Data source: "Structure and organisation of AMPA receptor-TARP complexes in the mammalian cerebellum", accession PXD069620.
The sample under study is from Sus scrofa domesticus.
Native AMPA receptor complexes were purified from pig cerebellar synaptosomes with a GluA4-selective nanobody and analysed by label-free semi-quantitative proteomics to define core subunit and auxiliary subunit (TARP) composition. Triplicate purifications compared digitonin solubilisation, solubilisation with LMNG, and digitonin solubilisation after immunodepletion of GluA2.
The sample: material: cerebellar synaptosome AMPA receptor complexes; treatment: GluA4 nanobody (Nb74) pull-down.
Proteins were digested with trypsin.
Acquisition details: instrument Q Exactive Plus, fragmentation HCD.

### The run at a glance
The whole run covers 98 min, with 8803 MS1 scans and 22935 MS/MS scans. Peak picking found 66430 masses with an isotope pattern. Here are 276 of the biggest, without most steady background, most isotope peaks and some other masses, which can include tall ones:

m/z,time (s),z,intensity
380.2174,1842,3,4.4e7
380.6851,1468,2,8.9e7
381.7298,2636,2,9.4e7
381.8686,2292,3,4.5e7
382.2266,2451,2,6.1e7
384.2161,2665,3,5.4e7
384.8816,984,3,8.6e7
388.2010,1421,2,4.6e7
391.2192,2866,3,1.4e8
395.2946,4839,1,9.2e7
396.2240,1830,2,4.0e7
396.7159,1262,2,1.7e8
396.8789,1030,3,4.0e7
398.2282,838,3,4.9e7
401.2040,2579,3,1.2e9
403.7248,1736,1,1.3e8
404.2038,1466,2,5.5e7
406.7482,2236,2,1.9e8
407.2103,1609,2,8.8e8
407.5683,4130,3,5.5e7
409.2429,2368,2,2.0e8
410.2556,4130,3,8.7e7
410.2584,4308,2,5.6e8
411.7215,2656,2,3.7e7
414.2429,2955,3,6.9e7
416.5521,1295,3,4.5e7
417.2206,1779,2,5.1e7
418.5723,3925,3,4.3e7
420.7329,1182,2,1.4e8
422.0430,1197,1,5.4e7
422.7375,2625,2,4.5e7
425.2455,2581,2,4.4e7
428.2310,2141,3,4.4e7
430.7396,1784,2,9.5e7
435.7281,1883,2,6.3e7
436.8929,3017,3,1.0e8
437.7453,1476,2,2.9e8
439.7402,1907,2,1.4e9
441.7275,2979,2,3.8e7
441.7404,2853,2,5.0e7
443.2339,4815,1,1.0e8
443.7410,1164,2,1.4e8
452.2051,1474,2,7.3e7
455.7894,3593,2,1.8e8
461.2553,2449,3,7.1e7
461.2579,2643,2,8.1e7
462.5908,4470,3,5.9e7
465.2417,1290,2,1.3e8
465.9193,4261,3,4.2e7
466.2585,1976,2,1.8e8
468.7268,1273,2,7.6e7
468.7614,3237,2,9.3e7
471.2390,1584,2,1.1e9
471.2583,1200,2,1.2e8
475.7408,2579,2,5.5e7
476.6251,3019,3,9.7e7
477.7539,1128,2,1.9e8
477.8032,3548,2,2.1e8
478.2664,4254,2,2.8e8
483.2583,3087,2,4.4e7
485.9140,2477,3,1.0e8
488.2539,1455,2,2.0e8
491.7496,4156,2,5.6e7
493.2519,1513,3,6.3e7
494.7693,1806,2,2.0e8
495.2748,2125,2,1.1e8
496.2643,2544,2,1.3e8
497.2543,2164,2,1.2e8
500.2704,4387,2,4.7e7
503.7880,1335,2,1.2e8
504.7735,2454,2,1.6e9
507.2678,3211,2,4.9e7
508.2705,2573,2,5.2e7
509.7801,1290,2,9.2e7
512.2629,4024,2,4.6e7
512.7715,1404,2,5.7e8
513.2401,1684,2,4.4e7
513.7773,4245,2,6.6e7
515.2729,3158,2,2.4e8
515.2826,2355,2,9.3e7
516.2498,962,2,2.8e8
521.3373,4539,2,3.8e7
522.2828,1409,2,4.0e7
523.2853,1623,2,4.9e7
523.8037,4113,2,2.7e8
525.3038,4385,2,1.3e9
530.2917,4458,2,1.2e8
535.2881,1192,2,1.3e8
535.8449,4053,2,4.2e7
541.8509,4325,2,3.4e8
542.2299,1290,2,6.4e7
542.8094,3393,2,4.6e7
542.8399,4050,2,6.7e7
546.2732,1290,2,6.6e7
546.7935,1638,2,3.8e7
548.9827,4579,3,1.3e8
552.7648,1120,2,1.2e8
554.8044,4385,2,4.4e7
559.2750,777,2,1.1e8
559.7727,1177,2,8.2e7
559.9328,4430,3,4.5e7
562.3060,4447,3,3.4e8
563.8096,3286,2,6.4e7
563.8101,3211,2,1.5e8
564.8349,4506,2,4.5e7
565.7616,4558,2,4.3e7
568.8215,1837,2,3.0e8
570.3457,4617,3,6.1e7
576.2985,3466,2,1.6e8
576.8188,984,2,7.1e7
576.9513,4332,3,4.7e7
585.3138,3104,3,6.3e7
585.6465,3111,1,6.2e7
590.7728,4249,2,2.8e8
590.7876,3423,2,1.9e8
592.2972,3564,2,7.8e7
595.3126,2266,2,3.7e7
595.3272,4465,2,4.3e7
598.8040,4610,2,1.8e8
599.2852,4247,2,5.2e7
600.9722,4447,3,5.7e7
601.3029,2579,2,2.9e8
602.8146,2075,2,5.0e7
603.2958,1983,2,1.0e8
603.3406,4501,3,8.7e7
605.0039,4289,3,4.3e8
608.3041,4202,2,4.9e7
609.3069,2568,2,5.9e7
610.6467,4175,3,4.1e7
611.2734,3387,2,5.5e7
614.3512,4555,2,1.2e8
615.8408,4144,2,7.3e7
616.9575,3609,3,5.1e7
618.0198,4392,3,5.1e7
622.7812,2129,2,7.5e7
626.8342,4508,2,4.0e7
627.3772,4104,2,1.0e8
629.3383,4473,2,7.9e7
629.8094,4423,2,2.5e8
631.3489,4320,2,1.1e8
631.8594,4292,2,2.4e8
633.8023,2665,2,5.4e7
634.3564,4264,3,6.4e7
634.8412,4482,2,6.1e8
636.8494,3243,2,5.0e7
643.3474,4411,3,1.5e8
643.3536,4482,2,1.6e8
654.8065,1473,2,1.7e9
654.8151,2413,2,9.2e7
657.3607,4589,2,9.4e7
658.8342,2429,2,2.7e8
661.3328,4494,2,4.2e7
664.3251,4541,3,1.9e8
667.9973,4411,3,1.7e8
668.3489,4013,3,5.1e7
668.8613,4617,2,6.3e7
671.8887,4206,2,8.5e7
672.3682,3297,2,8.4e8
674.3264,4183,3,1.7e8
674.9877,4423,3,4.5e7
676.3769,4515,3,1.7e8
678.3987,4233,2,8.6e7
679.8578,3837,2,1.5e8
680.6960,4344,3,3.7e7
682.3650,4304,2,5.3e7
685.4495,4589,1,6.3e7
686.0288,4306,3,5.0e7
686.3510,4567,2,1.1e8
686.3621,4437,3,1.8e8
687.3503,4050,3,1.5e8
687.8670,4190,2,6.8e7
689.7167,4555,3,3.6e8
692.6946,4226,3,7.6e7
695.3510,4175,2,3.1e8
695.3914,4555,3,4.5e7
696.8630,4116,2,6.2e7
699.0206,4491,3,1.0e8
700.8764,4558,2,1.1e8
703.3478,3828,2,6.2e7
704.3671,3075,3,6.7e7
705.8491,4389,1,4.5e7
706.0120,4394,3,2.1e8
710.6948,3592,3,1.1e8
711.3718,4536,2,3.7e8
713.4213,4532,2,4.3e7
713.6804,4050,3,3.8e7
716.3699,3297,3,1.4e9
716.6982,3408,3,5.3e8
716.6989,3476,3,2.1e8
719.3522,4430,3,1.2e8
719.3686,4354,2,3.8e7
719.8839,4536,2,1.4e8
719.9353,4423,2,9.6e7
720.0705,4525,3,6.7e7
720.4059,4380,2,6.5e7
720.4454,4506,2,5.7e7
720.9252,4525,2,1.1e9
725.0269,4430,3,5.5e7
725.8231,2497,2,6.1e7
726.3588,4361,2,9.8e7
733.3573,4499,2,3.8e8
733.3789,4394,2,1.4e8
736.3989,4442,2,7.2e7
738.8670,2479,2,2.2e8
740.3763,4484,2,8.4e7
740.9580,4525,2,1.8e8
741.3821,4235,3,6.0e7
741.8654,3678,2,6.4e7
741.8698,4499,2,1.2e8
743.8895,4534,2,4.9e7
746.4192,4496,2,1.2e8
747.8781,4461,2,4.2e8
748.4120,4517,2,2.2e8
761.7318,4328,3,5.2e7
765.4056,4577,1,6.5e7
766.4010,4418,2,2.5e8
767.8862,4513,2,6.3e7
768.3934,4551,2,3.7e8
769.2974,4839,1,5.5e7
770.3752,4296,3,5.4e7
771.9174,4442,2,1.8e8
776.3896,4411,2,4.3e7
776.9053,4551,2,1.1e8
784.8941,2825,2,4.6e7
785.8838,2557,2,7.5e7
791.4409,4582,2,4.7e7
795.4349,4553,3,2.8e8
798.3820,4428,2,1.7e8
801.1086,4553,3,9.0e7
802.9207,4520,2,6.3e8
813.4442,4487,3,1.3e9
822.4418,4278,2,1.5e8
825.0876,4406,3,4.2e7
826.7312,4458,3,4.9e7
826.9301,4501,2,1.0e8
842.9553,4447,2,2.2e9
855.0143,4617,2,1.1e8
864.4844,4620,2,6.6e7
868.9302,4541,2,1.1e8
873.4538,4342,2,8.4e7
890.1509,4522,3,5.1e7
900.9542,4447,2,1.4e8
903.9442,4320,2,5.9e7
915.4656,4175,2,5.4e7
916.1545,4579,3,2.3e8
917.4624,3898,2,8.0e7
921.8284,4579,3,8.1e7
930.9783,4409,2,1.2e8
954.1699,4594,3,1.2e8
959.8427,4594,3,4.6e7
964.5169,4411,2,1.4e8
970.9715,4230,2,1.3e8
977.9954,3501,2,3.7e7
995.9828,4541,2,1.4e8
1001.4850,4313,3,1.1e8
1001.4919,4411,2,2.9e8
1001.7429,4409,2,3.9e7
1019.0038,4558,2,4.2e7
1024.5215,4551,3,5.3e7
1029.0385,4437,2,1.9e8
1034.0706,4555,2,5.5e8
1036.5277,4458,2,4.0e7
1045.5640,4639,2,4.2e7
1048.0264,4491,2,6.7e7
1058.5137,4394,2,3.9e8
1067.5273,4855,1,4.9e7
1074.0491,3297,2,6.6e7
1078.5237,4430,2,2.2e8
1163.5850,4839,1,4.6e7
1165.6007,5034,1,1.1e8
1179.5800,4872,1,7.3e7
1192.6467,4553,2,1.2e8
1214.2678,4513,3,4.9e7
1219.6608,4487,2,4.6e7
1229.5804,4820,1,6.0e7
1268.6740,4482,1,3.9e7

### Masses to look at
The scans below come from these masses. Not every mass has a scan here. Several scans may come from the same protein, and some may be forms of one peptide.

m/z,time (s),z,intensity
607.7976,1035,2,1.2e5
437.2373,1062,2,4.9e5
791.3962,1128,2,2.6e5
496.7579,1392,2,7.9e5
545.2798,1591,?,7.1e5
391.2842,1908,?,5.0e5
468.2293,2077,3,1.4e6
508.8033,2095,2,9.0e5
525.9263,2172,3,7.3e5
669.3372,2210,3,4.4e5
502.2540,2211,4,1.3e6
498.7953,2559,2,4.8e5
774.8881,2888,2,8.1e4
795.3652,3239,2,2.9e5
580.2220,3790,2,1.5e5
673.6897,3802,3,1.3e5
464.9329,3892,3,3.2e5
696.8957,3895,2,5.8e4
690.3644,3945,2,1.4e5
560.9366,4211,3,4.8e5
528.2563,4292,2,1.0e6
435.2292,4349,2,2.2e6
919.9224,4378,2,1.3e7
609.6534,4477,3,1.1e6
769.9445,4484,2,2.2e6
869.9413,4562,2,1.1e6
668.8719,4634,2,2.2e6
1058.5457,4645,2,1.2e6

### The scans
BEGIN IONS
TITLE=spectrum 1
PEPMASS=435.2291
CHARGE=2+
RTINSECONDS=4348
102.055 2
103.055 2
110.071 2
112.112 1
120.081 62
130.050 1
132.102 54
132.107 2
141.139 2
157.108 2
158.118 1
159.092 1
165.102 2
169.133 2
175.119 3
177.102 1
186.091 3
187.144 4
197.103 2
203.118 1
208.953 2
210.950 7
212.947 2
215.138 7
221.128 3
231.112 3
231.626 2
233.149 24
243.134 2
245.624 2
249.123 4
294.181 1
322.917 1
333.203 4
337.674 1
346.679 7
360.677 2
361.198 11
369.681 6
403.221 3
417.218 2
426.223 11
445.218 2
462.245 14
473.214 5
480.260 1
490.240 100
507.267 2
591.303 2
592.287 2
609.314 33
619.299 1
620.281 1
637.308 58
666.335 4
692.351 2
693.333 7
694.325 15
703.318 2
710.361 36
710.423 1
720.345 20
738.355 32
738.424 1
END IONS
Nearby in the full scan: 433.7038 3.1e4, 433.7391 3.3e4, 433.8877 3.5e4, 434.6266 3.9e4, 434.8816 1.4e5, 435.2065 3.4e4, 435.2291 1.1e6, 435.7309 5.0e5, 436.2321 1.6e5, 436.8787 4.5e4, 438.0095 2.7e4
Suggested sequence: RGFEFTL (probable)
Annotated peaks: [(102.06, "immonium E"), (120.08, "immonium F"), (132.10, "y1"), (197.10, "b2-NH3"), (215.14, "y2-H2O"), (221.13, "internal-FT-CO"), (231.11, "internal-FT-H2O"), (233.15, "y2"), (245.62, "b4^2"), (249.12, "internal-FT"), (333.20, "a3"), (360.68, "b6-H2O^2"), (361.20, "b3"), (369.68, "b6^2"), (426.22, "prec-H2O^2"), (462.25, "a4"), (473.21, "b4-NH3"), (490.24, "b4"), (609.31, "a5"), (619.30, "b5-H2O"), (620.28, "b5-NH3"), (637.31, "b5"), (710.36, "a6"), (720.35, "b6-H2O"), (738.36, "b6")]

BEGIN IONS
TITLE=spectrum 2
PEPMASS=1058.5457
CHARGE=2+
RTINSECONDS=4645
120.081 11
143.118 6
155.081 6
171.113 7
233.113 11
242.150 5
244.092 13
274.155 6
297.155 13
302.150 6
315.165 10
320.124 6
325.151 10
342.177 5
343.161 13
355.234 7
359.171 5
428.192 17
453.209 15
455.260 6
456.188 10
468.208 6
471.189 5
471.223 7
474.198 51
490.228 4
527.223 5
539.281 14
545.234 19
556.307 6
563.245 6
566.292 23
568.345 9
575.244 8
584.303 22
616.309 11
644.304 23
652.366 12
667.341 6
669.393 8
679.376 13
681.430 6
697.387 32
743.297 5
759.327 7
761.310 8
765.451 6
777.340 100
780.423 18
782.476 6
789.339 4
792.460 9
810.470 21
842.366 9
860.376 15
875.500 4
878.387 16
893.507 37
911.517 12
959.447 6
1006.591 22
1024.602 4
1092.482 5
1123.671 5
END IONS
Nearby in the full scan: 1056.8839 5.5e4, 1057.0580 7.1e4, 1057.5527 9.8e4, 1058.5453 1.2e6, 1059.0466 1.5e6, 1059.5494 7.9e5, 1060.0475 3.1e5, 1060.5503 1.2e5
Suggested sequence: EGGVQLLLTIVDTPGFGDAVD (secure)
Annotated peaks: [(120.08, "immonium F"), (143.12, "internal-AV-CO"), (155.08, "internal-PG"), (171.11, "internal-AV"), (233.11, "y2"), (242.15, "internal-QL"), (244.09, "b3"), (302.15, "internal-PGF"), (315.17, "a4"), (320.12, "internal-FGD"), (325.15, "b4-H2O"), (342.18, "internal-GGVQ"), (343.16, "b4"), (355.23, "internal-QLL"), (359.17, "internal-PGFG"), (453.21, "b5-H2O"), (471.22, "b5"), (474.20, "internal-PGFGD"), (545.23, "internal-PGFGDA"), (556.31, "a6"), (566.29, "b6-H2O"), (584.30, "b6"), (669.39, "a7"), (679.38, "b7-H2O"), (697.39, "b7"), (759.33, "y8-H2O"), (777.34, "y8"), (782.48, "a8"), (792.46, "b8-H2O"), (810.47, "b8"), (860.38, "y9-H2O"), (878.39, "y9"), (893.51, "b9-H2O"), (911.52, "b9"), (1006.59, "b10-H2O"), (1024.60, "b10"), (1092.48, "y11"), (1123.67, "b11")]

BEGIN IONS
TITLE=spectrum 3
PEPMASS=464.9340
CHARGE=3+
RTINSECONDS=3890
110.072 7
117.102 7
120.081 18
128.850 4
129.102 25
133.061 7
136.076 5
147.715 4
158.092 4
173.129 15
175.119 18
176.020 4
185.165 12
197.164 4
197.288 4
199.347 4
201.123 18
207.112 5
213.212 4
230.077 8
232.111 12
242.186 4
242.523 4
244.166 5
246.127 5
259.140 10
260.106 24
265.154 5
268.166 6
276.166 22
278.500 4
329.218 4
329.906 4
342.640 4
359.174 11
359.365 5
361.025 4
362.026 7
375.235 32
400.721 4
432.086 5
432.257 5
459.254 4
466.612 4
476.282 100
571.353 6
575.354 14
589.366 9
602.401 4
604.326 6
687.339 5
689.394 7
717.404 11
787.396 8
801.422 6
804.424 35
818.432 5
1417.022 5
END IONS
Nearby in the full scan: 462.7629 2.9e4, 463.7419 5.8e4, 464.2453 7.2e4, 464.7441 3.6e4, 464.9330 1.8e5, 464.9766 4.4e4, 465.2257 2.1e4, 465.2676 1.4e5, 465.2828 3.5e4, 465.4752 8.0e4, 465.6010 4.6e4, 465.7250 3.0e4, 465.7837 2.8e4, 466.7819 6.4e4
Suggested sequence: KLSFVNDLTVTR (secure)
Annotated peaks: [(120.08, "immonium F"), (158.09, "y1-NH3"), (173.13, "internal-LS-CO"), (175.12, "y1"), (201.12, "internal-LS"), (230.08, "internal-ND"), (242.19, "b2"), (259.14, "y2-NH3"), (276.17, "y2"), (329.22, "b3"), (375.24, "y3"), (400.72, "y7-H2O^2"), (459.25, "b8^2"), (476.28, "b4"), (571.35, "y5-H2O"), (575.35, "b5"), (589.37, "y5"), (689.39, "b6"), (787.40, "b7-NH3"), (804.42, "b7"), (818.43, "y7")]

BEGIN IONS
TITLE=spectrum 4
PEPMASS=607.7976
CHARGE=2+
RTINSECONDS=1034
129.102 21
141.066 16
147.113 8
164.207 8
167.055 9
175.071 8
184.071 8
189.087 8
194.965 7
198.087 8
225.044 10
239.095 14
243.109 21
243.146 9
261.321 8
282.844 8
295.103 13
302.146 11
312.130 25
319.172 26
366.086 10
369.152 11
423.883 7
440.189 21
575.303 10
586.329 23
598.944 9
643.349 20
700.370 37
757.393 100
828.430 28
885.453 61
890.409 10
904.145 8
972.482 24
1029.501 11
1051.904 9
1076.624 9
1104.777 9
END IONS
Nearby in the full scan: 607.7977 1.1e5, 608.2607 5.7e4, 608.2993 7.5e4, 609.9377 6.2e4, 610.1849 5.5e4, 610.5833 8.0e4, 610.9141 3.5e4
Suggested sequence: GGAGSGAGGGPGLGSR (secure)
Annotated peaks: [(243.11, "b4"), (302.15, "y3-NH3"), (312.13, "b5-H2O"), (319.17, "y3"), (369.15, "b6-H2O"), (440.19, "b7-H2O"), (586.33, "y6"), (643.35, "y7"), (700.37, "y8"), (757.39, "y9"), (828.43, "y10"), (885.45, "y11"), (972.48, "y12"), (1029.50, "y13")]

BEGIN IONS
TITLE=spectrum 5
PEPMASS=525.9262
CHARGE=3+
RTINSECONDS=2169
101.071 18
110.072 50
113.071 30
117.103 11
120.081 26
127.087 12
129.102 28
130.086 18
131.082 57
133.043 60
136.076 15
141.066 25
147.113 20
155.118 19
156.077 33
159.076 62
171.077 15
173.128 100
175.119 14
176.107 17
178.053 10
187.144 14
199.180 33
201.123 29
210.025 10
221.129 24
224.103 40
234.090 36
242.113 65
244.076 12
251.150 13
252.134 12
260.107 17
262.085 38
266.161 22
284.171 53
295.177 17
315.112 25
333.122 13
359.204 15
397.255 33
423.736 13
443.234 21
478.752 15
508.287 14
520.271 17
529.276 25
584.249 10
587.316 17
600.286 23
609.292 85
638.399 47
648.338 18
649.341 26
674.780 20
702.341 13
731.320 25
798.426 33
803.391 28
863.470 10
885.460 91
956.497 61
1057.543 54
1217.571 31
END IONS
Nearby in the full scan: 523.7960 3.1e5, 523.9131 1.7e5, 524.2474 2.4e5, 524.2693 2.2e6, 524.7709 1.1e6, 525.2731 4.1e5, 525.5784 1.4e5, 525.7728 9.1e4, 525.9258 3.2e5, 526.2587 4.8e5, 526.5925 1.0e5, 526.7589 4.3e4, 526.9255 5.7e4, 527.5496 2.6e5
Suggested sequence: GTTVC(cam)TASC(cam)LQLHK (secure)
Annotated peaks: [(101.07, "immonium Q"), (110.07, "immonium H"), (129.10, "y1-H2O"), (130.09, "y1-NH3"), (131.08, "a2"), (133.04, "immonium C(cam)"), (141.07, "b2-H2O"), (147.11, "y1"), (159.08, "b2"), (173.13, "internal-TV-CO"), (201.12, "internal-TV"), (234.09, "internal-C(cam)T-CO"), (242.11, "b3-H2O"), (244.08, "internal-C(cam)T-H2O"), (251.15, "internal-LH"), (260.11, "internal-VC(cam)"), (262.09, "internal-C(cam)T"), (266.16, "y2-H2O"), (284.17, "y2"), (315.11, "internal-C(cam)TA-H2O"), (333.12, "internal-C(cam)TA"), (397.26, "y3"), (443.23, "y7^2"), (478.75, "y8^2"), (508.29, "y4-NH3"), (520.27, "y9-H2O^2"), (529.28, "y9^2"), (600.29, "y10-H2O^2"), (609.29, "y10^2"), (638.40, "y5"), (798.43, "y6"), (885.46, "y7"), (956.50, "y8"), (1057.54, "y9"), (1217.57, "y10")]

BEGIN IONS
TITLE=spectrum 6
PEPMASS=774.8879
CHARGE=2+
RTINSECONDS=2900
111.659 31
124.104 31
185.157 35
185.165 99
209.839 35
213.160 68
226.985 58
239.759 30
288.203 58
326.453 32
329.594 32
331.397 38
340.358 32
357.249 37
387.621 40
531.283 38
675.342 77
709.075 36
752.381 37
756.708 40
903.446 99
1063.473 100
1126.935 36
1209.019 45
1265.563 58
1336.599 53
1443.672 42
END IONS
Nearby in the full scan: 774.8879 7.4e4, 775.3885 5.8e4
Suggested sequence: VIATTC(cam)LDGSQDLR (secure)
Annotated peaks: [(185.17, "a2"), (213.16, "b2"), (288.20, "y2"), (531.28, "y4"), (675.34, "y6"), (903.45, "y8"), (1063.47, "y9"), (1265.56, "y11"), (1336.60, "y12")]

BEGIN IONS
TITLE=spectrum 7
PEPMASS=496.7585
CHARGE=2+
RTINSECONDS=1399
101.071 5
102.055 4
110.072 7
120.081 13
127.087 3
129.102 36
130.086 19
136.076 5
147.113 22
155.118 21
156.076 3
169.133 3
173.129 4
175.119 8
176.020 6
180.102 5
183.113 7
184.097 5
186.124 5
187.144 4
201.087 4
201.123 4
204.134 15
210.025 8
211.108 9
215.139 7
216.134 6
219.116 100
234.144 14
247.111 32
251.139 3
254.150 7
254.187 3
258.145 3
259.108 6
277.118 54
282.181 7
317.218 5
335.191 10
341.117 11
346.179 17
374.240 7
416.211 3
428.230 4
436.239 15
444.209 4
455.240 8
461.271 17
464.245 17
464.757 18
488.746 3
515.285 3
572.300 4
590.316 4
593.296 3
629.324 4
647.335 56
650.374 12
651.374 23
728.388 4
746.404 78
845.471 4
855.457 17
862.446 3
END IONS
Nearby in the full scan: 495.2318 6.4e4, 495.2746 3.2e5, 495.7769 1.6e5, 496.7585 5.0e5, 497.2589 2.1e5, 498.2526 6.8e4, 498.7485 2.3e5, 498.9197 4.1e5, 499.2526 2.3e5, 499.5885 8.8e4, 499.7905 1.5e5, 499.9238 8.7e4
Suggested sequence: M(ox)VVGESGLGK (secure)
Annotated peaks: [(102.06, "immonium E"), (129.10, "y1-H2O"), (130.09, "y1-NH3"), (147.11, "y1"), (183.11, "b2-CH4SO"), (186.12, "y2-H2O"), (204.13, "y2"), (219.12, "a2"), (247.11, "b2"), (258.15, "internal-SGL"), (282.18, "b3-CH4SO"), (317.22, "y3"), (346.18, "b3"), (374.24, "y4"), (461.27, "y5"), (464.76, "prec-CH4SO^2"), (572.30, "y6-H2O"), (590.32, "y6"), (629.32, "y7-H2O"), (647.34, "y7"), (728.39, "y8-H2O"), (746.40, "y8"), (845.47, "y9")]

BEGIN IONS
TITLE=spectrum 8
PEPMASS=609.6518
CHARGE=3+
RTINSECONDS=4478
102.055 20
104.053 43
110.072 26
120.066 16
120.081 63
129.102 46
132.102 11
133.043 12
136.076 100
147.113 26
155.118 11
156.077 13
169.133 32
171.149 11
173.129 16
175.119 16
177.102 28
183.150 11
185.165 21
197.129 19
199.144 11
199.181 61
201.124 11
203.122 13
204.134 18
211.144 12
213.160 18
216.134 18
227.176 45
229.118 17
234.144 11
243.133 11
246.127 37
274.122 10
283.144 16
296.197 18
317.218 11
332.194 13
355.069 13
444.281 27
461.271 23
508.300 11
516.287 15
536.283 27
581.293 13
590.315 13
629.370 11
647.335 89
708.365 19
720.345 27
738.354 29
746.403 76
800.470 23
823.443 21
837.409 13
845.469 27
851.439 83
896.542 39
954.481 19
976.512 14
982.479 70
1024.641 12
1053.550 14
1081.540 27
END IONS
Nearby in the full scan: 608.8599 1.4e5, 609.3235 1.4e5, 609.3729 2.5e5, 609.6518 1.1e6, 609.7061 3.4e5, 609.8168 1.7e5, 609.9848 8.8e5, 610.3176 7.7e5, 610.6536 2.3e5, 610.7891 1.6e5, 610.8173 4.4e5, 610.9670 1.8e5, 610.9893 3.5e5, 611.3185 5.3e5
Against scan 7, the neutral mass is about 834.43 Da heavier. Shared peaks include that scan's y1, y2, y3, y5, y6, y7, y8 and y9. Shifted by that mass: scan 7's b2 to 1081.54 (b9 here).
Suggested sequence: RGFEFTLMVVGESGLGK (secure)
Annotated peaks: [(102.06, "immonium E"), (104.05, "immonium M"), (120.08, "immonium F"), (129.10, "y1-H2O"), (147.11, "y1"), (204.13, "y2"), (317.22, "y3"), (461.27, "y5"), (590.32, "y6"), (647.34, "y7"), (720.35, "b6-H2O"), (738.35, "b6"), (746.40, "y8"), (823.44, "a7"), (845.47, "y9"), (851.44, "b7"), (954.48, "a8"), (976.51, "y10"), (982.48, "b8"), (1053.55, "a9"), (1081.54, "b9")]

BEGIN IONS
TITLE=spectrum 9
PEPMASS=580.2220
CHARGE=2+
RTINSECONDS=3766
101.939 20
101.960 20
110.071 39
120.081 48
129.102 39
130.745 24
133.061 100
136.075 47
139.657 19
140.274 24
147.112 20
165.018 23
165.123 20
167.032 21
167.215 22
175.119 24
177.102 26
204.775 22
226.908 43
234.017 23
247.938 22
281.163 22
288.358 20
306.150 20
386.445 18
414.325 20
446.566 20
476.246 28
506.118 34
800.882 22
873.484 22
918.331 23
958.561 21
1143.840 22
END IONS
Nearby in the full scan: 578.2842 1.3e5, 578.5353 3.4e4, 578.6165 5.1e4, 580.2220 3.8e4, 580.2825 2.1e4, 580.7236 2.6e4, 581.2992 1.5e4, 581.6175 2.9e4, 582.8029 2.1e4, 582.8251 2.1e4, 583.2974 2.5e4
Suggested sequence: unknown

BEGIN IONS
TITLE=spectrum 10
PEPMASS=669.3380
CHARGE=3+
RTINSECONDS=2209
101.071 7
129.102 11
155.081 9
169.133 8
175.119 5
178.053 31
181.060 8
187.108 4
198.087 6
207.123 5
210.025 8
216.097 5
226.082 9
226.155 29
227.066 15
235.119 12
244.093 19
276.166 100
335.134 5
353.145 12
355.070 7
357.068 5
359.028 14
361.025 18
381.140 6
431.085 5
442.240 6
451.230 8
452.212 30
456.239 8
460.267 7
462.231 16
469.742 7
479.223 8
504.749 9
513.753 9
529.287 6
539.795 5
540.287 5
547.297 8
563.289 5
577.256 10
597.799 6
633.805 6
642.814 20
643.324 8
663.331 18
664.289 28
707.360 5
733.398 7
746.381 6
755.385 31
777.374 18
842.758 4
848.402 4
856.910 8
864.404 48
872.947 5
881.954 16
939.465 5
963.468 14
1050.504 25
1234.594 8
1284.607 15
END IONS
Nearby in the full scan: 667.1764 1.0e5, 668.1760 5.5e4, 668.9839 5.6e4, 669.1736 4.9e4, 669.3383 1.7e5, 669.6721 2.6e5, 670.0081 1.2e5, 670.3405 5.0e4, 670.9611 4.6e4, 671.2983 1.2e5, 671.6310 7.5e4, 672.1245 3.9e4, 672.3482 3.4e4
Suggested sequence: QDGPVPKPHSVSLSDADTR (secure)
Annotated peaks: [(101.07, "a1"), (155.08, "internal-GP"), (175.12, "y1"), (187.11, "internal-SV"), (207.12, "internal-PH-CO"), (216.10, "a2"), (226.08, "b2-H2O"), (226.16, "internal-PK"), (227.07, "b2-NH3"), (235.12, "internal-PH"), (244.09, "b2"), (276.17, "y2"), (381.14, "b4-NH3"), (460.27, "internal-PKPH"), (462.23, "y4"), (469.74, "b9-H2O^2"), (479.22, "b5-H2O"), (513.75, "b10-NH3^2"), (547.30, "internal-PKPHS"), (563.29, "b11-NH3^2"), (577.26, "y5"), (633.81, "y12-H2O^2"), (642.81, "y12^2"), (663.33, "prec-H2O^3"), (664.29, "y6"), (746.38, "y14-H2O^2"), (755.39, "y14^2"), (777.37, "y7"), (856.91, "b17-H2O^2"), (864.40, "y8"), (872.95, "y17-H2O^2"), (881.95, "y17^2"), (939.47, "y18^2"), (963.47, "y9"), (1050.50, "y10"), (1284.61, "y12")]

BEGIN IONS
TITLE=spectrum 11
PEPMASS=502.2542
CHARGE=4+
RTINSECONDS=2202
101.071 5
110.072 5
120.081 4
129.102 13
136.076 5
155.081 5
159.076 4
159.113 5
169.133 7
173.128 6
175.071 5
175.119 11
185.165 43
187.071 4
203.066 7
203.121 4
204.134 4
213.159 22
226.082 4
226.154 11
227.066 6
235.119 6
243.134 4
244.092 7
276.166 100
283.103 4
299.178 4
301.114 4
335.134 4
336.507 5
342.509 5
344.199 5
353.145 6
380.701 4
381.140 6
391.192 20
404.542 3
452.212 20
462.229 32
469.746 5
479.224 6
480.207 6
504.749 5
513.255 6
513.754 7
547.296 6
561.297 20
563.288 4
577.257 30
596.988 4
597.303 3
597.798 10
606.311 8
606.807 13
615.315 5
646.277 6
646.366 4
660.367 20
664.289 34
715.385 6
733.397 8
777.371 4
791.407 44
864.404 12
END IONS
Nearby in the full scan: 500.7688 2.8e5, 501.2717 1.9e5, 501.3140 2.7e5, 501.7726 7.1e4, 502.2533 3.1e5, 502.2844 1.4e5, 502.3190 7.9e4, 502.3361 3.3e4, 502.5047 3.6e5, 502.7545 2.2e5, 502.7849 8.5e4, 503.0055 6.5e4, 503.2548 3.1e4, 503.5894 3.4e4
Same neutral mass as scan 10, in a different charge state and at about the same time. Shared peaks include scan 10's b2, y1, y2, y4, y5, y6, y7 and y8.
Suggested sequence: QDGPVPKPHSVSLSDADTR (secure)
Annotated peaks: [(101.07, "a1"), (110.07, "immonium H"), (155.08, "internal-GP"), (159.08, "internal-DA-CO"), (175.07, "internal-SD-CO"), (175.12, "y1"), (187.07, "internal-DA"), (203.07, "internal-SD"), (226.08, "b2-H2O"), (226.15, "internal-PK"), (227.07, "b2-NH3"), (235.12, "internal-PH"), (244.09, "b2"), (276.17, "y2"), (283.10, "b3-H2O"), (301.11, "b3"), (381.14, "b4-NH3"), (391.19, "y3"), (462.23, "y4"), (469.75, "b9-H2O^2"), (479.22, "b5-H2O"), (480.21, "b5-NH3"), (513.75, "b10-NH3^2"), (547.30, "internal-PKPHS"), (563.29, "b11-NH3^2"), (577.26, "y5"), (606.31, "b12-H2O^2"), (606.81, "b12-NH3^2"), (615.32, "b12^2"), (646.28, "y6-H2O"), (646.37, "internal-PKPHSV"), (664.29, "y6"), (777.37, "y7"), (864.40, "y8")]

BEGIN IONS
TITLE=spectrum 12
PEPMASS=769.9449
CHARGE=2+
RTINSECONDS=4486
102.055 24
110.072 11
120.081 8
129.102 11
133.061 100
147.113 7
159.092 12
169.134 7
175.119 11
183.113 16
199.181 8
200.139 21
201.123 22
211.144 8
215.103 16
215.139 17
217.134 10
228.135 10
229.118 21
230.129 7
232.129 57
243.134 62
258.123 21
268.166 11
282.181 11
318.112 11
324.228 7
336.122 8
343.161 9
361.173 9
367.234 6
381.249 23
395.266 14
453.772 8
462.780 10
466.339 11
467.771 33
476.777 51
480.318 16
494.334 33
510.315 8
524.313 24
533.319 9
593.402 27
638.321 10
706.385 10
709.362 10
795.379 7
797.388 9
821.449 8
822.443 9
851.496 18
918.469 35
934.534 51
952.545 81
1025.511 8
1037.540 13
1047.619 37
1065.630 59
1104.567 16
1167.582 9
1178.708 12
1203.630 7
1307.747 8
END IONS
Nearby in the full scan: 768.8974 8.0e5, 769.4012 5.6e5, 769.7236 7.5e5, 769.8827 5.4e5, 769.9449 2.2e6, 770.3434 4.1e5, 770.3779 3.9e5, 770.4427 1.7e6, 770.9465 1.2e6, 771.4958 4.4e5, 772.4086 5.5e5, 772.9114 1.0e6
Suggested sequence: LPLAVVGSNTIIEVN (secure)
Annotated peaks: [(102.06, "immonium E"), (133.06, "y1"), (201.12, "internal-EV-CO"), (211.14, "b2"), (215.10, "y2-NH3"), (215.14, "internal-TI"), (229.12, "internal-EV"), (232.13, "y2"), (243.13, "internal-IE"), (282.18, "internal-PLA"), (324.23, "b3"), (343.16, "y3-H2O"), (361.17, "y3"), (381.25, "internal-PLAV"), (395.27, "b4"), (466.34, "a5"), (480.32, "internal-PLAVV"), (494.33, "b5"), (593.40, "b6"), (851.50, "b9"), (934.53, "b10-H2O"), (952.55, "b10"), (1047.62, "b11-H2O"), (1065.63, "b11"), (1178.71, "b12"), (1307.75, "b13")]

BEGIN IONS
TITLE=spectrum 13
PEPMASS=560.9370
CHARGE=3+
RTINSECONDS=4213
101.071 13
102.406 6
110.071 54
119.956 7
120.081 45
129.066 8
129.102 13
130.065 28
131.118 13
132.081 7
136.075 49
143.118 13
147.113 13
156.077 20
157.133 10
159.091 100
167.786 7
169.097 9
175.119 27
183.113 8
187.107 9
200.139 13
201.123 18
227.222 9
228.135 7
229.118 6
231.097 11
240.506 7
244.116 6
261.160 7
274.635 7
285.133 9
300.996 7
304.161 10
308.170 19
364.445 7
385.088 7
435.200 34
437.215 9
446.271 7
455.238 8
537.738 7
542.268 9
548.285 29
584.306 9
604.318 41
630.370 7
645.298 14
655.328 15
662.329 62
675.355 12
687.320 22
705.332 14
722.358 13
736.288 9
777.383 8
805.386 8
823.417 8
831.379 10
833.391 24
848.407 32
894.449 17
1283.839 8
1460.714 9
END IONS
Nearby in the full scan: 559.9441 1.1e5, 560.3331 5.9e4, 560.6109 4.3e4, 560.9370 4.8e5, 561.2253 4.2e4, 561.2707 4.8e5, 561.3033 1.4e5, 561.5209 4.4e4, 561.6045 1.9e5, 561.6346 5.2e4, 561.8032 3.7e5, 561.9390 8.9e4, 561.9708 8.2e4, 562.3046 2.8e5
Suggested sequence: VAHFSYQWNLMER (secure)
Annotated peaks: [(101.07, "immonium Q"), (110.07, "immonium H"), (120.08, "immonium F"), (136.08, "immonium Y"), (143.12, "a2"), (159.09, "immonium W"), (175.12, "y1"), (200.14, "internal-NL-CO"), (228.14, "internal-NL"), (285.13, "internal-HF"), (304.16, "y2"), (308.17, "b3"), (435.20, "y3"), (455.24, "b4"), (542.27, "b5"), (548.29, "y4"), (645.30, "y5-NH3"), (662.33, "y5"), (687.32, "y10^2"), (705.33, "b6"), (831.38, "y6-NH3"), (833.39, "b7"), (848.41, "y6")]

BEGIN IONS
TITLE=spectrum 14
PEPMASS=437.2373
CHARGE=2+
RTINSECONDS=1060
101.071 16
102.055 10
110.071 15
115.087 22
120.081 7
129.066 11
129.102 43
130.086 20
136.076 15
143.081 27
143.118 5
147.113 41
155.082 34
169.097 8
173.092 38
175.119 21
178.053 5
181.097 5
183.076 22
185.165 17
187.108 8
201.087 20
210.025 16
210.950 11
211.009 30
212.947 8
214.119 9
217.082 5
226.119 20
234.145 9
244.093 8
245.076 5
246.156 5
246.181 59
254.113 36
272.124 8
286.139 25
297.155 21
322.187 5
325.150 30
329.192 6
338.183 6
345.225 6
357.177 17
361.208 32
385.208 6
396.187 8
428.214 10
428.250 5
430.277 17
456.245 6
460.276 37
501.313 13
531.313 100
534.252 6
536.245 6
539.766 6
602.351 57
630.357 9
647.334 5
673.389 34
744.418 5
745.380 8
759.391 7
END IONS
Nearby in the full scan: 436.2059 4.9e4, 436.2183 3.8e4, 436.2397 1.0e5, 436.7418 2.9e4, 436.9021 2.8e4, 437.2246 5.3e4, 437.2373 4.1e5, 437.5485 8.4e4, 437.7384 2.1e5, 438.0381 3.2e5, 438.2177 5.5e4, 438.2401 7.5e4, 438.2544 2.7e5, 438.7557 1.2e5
Suggested sequence: EAAAAVDVK (secure)
Annotated peaks: [(102.06, "a1"), (115.09, "internal-AA-CO"), (129.10, "y1-H2O"), (130.09, "y1-NH3"), (143.08, "internal-AA"), (147.11, "y1"), (173.09, "a2"), (183.08, "b2-H2O"), (201.09, "b2"), (214.12, "internal-AAA"), (246.18, "y2"), (254.11, "b3-H2O"), (272.12, "b3"), (286.14, "internal-AVD"), (325.15, "b4-H2O"), (357.18, "internal-AAVD"), (361.21, "y3"), (385.21, "internal-AVDV"), (396.19, "b5-H2O"), (460.28, "y4"), (531.31, "y5"), (602.35, "y6"), (673.39, "y7"), (744.42, "y8")]

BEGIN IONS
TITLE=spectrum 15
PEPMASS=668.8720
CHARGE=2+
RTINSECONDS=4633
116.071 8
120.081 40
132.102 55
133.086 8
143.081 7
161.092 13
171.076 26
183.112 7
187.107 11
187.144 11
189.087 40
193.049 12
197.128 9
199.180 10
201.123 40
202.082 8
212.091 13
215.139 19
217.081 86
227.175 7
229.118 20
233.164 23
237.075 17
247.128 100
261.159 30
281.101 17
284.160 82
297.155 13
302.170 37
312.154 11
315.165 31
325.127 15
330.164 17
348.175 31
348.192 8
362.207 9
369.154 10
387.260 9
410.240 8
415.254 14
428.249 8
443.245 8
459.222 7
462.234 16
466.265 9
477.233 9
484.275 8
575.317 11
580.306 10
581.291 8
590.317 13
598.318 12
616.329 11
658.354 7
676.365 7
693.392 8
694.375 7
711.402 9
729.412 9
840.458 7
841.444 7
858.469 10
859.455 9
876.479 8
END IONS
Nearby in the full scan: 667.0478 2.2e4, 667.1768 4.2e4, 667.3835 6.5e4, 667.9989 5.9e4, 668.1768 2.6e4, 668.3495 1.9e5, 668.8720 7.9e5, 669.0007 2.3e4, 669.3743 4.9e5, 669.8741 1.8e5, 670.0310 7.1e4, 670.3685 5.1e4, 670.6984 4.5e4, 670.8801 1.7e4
Suggested sequence: STLINSLFLTDL (secure)
Annotated peaks: [(120.08, "immonium F"), (132.10, "y1"), (161.09, "a2"), (171.08, "b2-H2O"), (183.11, "internal-SL-H2O"), (187.14, "internal-TL-CO"), (189.09, "b2"), (197.13, "internal-TL-H2O"), (199.18, "internal-LI-CO"), (201.12, "internal-SL"), (202.08, "internal-NS"), (215.14, "internal-TL"), (217.08, "internal-TD"), (227.18, "internal-LI"), (229.12, "y2-H2O"), (233.16, "internal-LF-CO"), (247.13, "y2"), (261.16, "internal-LF"), (284.16, "b3-H2O"), (297.16, "internal-INS-H2O"), (302.17, "b3"), (315.17, "internal-INS"), (330.16, "y3-H2O"), (348.18, "y3"), (348.19, "internal-SLF"), (362.21, "internal-FLT"), (387.26, "a4"), (415.25, "b4"), (428.25, "internal-LINS"), (443.25, "y4-H2O"), (462.23, "internal-NSLF"), (477.23, "internal-FLTD"), (590.32, "y5-H2O"), (598.32, "b6-H2O"), (616.33, "b6"), (711.40, "b7-H2O"), (729.41, "b7"), (858.47, "b8-H2O"), (859.46, "b8-NH3"), (876.48, "b8")]

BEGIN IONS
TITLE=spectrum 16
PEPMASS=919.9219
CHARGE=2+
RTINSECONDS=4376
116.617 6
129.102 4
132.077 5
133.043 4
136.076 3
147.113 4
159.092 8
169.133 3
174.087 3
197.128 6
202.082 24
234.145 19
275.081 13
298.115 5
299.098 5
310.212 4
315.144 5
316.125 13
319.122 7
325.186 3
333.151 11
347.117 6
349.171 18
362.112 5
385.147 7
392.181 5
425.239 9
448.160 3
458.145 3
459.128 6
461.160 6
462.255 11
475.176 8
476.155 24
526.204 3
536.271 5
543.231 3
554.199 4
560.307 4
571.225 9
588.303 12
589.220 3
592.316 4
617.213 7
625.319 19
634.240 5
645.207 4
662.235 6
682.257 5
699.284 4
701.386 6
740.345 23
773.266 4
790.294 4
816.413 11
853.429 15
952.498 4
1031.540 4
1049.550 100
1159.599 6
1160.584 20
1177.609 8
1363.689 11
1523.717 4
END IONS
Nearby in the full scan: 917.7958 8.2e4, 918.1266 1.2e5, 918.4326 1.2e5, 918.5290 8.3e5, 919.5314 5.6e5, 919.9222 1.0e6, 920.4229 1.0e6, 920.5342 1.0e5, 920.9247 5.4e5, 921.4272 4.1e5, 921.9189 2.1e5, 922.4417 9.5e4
Suggested sequence: NSNC(cam)WQPVIDYIDSK (secure)
Annotated peaks: [(129.10, "y1-H2O"), (133.04, "immonium C(cam)"), (136.08, "immonium Y"), (147.11, "y1"), (159.09, "immonium W"), (169.13, "internal-PV-CO"), (174.09, "a2"), (197.13, "internal-PV"), (202.08, "b2"), (234.15, "y2"), (275.08, "internal-NC(cam)"), (298.12, "b3-H2O"), (299.10, "b3-NH3"), (310.21, "internal-PVI"), (315.14, "internal-WQ"), (316.13, "b3"), (319.12, "internal-C(cam)W-CO"), (325.19, "internal-QPV"), (347.12, "internal-C(cam)W"), (349.17, "y3"), (362.11, "internal-SNC(cam)"), (392.18, "internal-IDY"), (425.24, "internal-PVID"), (448.16, "a4"), (458.15, "b4-H2O"), (459.13, "b4-NH3"), (461.16, "internal-NC(cam)W"), (462.26, "y4"), (475.18, "internal-C(cam)WQ"), (476.16, "b4"), (588.30, "internal-PVIDY"), (589.22, "internal-NC(cam)WQ"), (625.32, "y5"), (634.24, "a5"), (645.21, "b5-NH3"), (662.24, "b5"), (701.39, "internal-PVIDYI"), (740.35, "y6"), (773.27, "b6-NH3"), (790.29, "b6"), (853.43, "y7"), (952.50, "y8"), (1031.54, "y9-H2O"), (1049.55, "y9"), (1159.60, "y10-H2O"), (1160.58, "y10-NH3"), (1177.61, "y10"), (1363.69, "y11"), (1523.72, "y12")]

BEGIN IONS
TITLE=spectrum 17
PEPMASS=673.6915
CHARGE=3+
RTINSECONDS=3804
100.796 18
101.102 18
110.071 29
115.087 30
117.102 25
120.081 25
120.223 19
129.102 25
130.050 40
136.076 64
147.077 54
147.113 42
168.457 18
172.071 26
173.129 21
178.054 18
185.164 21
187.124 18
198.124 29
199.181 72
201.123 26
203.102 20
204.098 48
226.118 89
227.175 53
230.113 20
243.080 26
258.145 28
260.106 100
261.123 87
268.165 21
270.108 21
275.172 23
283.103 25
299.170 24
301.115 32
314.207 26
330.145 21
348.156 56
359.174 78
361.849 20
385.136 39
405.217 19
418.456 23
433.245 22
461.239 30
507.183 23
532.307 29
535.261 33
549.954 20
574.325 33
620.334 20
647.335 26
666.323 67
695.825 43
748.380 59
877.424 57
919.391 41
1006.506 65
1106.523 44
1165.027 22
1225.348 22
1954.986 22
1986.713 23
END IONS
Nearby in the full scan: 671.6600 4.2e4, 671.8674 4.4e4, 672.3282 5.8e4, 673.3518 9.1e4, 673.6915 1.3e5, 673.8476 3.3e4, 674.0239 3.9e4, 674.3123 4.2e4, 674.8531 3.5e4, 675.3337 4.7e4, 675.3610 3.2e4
Suggested sequence: LLSPYIPQTQETDSAVQK selected as M+1 (probable)
Annotated peaks: [(129.10, "y1-H2O"), (136.08, "immonium Y"), (147.11, "y1"), (199.18, "a2"), (227.18, "b2"), (258.15, "y2-NH3"), (275.17, "y2"), (299.17, "internal-AVQ"), (314.21, "b3"), (330.15, "internal-SPY-H2O"), (348.16, "internal-SPY"), (461.24, "internal-LSPY"), (532.31, "y5"), (574.33, "b5"), (647.34, "y6"), (666.32, "y12^2"), (748.38, "y7"), (877.42, "y8"), (1106.52, "y10")]

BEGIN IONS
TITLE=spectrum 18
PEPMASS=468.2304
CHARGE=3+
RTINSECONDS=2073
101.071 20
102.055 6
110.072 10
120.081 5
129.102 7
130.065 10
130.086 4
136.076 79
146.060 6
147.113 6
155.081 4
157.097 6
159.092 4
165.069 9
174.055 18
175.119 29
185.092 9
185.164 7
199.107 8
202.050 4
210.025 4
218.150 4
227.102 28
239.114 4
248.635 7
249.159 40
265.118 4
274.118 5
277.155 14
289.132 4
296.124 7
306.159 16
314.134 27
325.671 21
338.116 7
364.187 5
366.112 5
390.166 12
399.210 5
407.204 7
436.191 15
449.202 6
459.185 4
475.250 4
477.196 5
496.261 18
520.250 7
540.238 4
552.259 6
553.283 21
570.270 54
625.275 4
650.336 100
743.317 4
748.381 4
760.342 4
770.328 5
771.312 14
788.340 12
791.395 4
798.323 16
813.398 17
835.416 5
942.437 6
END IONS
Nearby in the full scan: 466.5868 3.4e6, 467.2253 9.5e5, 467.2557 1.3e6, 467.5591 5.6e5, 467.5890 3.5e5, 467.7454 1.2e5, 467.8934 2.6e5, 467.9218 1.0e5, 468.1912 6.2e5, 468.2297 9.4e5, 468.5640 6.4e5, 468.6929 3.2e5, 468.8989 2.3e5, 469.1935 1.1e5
Suggested sequence: LYSPEYPGPSHR (secure)
Annotated peaks: [(102.06, "immonium E"), (110.07, "immonium H"), (136.08, "immonium Y"), (155.08, "internal-PG"), (157.10, "internal-SP-CO"), (175.12, "y1"), (185.09, "internal-SP"), (199.11, "internal-PE-CO"), (227.10, "internal-PE"), (248.64, "y4^2"), (249.16, "a2"), (277.16, "b2"), (296.12, "internal-SPE-H2O"), (314.13, "internal-SPE"), (325.67, "y6^2"), (364.19, "b3"), (390.17, "internal-PEY"), (399.21, "y3"), (407.20, "y7^2"), (477.20, "internal-YSPE"), (496.26, "y4"), (520.25, "y9^2"), (553.28, "y5"), (650.34, "y6"), (813.40, "y7"), (942.44, "y8")]

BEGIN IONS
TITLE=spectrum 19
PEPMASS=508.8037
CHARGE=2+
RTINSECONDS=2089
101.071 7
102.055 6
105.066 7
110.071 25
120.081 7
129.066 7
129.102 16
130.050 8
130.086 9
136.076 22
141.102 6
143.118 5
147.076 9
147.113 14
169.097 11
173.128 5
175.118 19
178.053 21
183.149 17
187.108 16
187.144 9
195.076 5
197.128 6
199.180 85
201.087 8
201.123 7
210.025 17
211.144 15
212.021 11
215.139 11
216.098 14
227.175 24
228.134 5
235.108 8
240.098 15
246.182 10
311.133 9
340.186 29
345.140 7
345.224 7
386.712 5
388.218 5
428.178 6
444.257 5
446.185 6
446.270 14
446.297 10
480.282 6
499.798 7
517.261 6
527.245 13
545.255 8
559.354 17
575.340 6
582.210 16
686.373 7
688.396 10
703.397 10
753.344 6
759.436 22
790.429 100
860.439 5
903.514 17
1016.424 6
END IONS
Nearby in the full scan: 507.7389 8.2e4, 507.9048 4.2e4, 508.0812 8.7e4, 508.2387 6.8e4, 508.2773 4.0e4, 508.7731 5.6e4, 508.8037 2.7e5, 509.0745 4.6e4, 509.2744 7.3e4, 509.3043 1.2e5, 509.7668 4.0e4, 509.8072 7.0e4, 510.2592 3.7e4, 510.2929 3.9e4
Suggested sequence: LLSQETVVK (secure)
Annotated peaks: [(101.07, "immonium Q"), (102.06, "immonium E"), (129.10, "y1-H2O"), (130.09, "y1-NH3"), (147.11, "y1"), (199.18, "a2"), (215.14, "y4-NH3^2"), (227.18, "b2"), (246.18, "y2"), (345.14, "internal-SQE"), (386.71, "y7-H2O^2"), (446.19, "internal-SQET"), (446.30, "y4"), (499.80, "prec-H2O^2"), (575.34, "y5"), (686.37, "y6-NH3"), (703.40, "y6"), (790.43, "y7"), (903.51, "y8")]

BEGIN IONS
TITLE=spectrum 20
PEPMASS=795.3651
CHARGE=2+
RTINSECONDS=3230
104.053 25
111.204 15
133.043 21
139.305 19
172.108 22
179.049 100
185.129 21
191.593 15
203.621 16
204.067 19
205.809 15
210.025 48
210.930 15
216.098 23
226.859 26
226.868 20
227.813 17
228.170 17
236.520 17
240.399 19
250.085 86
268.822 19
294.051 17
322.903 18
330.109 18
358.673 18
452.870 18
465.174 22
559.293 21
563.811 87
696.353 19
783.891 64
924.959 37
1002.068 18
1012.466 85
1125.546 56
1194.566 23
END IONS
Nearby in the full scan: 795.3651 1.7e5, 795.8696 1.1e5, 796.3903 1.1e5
Suggested sequence: LAMLSHC(cam)QALSQAC(cam) (probable)
Annotated peaks: [(104.05, "immonium M"), (133.04, "immonium C(cam)"), (179.05, "y1"), (185.13, "b2"), (250.09, "y2"), (465.17, "y4"), (1012.47, "b9"), (1125.55, "b10"), (1194.57, "b11-H2O")]

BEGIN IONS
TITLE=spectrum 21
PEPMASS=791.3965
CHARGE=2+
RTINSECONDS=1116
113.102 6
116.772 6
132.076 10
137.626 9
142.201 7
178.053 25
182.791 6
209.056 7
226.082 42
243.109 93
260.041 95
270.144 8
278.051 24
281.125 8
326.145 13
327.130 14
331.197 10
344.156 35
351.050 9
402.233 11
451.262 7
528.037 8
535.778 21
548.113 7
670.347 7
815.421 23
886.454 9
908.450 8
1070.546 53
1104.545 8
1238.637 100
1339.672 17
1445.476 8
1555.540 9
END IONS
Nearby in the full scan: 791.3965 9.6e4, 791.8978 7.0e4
Suggested sequence: NQTPAPSAPQTSAPSK (probable)
Annotated peaks: [(226.08, "b2-NH3"), (243.11, "b2"), (270.14, "internal-TPA"), (326.15, "b3-H2O"), (327.13, "b3-NH3"), (331.20, "y3"), (344.16, "b3"), (402.23, "y4"), (535.78, "y11^2"), (670.35, "y14^2"), (815.42, "y8"), (886.45, "y9"), (1070.55, "y11"), (1238.64, "y13"), (1339.67, "y14")]

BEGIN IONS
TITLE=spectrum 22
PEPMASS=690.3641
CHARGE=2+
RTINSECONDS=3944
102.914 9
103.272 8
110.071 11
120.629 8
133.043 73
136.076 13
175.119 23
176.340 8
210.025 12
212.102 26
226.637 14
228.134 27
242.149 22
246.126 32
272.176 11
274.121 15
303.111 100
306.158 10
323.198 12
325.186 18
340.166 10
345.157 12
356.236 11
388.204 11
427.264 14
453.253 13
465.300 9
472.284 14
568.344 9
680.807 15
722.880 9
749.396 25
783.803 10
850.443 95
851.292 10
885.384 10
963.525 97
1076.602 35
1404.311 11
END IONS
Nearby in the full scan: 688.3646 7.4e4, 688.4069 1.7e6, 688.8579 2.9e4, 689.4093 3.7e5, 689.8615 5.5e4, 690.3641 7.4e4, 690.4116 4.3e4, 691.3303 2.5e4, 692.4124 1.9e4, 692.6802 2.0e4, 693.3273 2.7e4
Suggested sequence: AAC(cam)ILTTQTLMR selected as M+1 (secure)
Annotated peaks: [(133.04, "immonium C(cam)"), (175.12, "y1"), (246.13, "internal-C(cam)I-CO"), (274.12, "internal-C(cam)I"), (303.11, "b3"), (306.16, "y2"), (345.16, "internal-AC(cam)I"), (749.40, "y6"), (850.44, "y7"), (963.53, "y8"), (1076.60, "y9")]

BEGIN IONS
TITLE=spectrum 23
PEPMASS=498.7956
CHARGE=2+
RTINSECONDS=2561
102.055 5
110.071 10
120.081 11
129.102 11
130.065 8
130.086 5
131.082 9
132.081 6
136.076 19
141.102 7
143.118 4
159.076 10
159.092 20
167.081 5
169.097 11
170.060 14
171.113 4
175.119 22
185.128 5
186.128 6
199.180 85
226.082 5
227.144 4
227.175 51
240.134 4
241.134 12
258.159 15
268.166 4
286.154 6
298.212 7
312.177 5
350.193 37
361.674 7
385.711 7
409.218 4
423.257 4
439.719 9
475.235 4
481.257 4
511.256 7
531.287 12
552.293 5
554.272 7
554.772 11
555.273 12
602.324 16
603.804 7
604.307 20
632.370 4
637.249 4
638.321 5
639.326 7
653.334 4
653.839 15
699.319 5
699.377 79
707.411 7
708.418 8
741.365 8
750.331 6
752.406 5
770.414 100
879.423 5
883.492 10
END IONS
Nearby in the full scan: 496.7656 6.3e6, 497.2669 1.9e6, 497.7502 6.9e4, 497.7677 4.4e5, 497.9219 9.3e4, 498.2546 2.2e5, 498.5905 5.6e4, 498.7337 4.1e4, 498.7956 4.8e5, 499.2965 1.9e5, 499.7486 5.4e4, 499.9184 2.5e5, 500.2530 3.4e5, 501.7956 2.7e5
Suggested sequence: IIAPANLER (probable)
Annotated peaks: [(102.06, "immonium E"), (141.10, "internal-AP-CO"), (169.10, "internal-AP"), (175.12, "y1"), (185.13, "internal-IA"), (199.18, "a2"), (227.18, "b2"), (240.13, "internal-APA"), (298.21, "b3"), (350.19, "y6^2"), (385.71, "y7^2"), (531.29, "y4"), (602.32, "y5"), (699.38, "y6"), (752.41, "y7-H2O"), (770.41, "y7"), (883.49, "y8")]

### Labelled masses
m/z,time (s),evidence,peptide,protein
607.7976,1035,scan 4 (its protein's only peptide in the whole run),GGAGSGAGGGPGLGSR,TRAPPC14 (rests on one peptide)
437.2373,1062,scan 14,EAAAAVDVK,DIP2B
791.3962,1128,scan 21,NQTPAPSAPQTSAPSK,DIP2B
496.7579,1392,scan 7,M(ox)VVGESGLGK,Septin (A0A173G6H5)
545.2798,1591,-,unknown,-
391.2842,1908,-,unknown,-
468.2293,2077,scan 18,LYSPEYPGPSHR,Septin (A0A173G6H5)
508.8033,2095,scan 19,LLSQETVVK,APMAP
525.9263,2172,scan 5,GTTVC(cam)TASC(cam)LQLHK,DIP2B
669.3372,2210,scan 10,QDGPVPKPHSVSLSDADTR,VAPA
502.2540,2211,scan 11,QDGPVPKPHSVSLSDADTR,VAPA
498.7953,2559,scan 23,IIAPANLER,-
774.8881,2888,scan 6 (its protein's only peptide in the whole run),VIATTC(cam)LDGSQDLR,Histidine-rich glycoprotein (A0A8D1ISJ5) (rests on one peptide)
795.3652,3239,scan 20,LAMLSHC(cam)QALSQAC(cam),DIP2B
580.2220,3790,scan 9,unknown,-
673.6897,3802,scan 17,LLSPYIPQTQETDSAVQK selected as M+1,DIP2B
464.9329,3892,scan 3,KLSFVNDLTVTR,APMAP
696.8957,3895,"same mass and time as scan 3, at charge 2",KLSFVNDLTVTR,APMAP
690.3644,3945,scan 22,AAC(cam)ILTTQTLMR selected as M+1,DIP2B
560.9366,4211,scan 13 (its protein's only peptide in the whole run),VAHFSYQWNLMER,NADH dehydrogenase [ubiquinone] 1 alpha subcomplex subunit 1 (A0A8D0TJQ4) (rests on one peptide)
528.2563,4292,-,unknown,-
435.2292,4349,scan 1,RGFEFTL,Septin (A0A173G6H5)
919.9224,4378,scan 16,NSNC(cam)WQPVIDYIDSK,Septin (A0A173G6H5)
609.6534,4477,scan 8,RGFEFTLMVVGESGLGK,Septin (A0A173G6H5)
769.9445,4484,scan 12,LPLAVVGSNTIIEVN,Septin (A0A173G6H5)
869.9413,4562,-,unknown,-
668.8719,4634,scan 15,STLINSLFLTDL,Septin (A0A173G6H5)
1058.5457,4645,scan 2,EGGVQLLLTIVDTPGFGDAVD,Septin (A0A173G6H5)

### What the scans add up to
- Scans 1, 2, 7, 8, 12, 15, 16 and 18: 8 peptides of Septin (A0A173G6H5). These scans cover residues 47-86, 102-137 and 244-258 of its 437 residues.
- Scans 3 and 19: 2 peptides of Adipocyte plasma membrane-associated protein (APMAP, A0A287A6K7). These scans cover residues 402-413 and 554-562 of its 622 residues.
- Scans 5, 14, 17, 20, 21 and 22: 6 peptides of Disco-interacting protein 2-like B (DIP2B, A0A0B8RTS1). These scans cover residues 48-65, 69-84, 534-547, 1015-1028, 1100-1111 and 1117-1125 of its 1576 residues.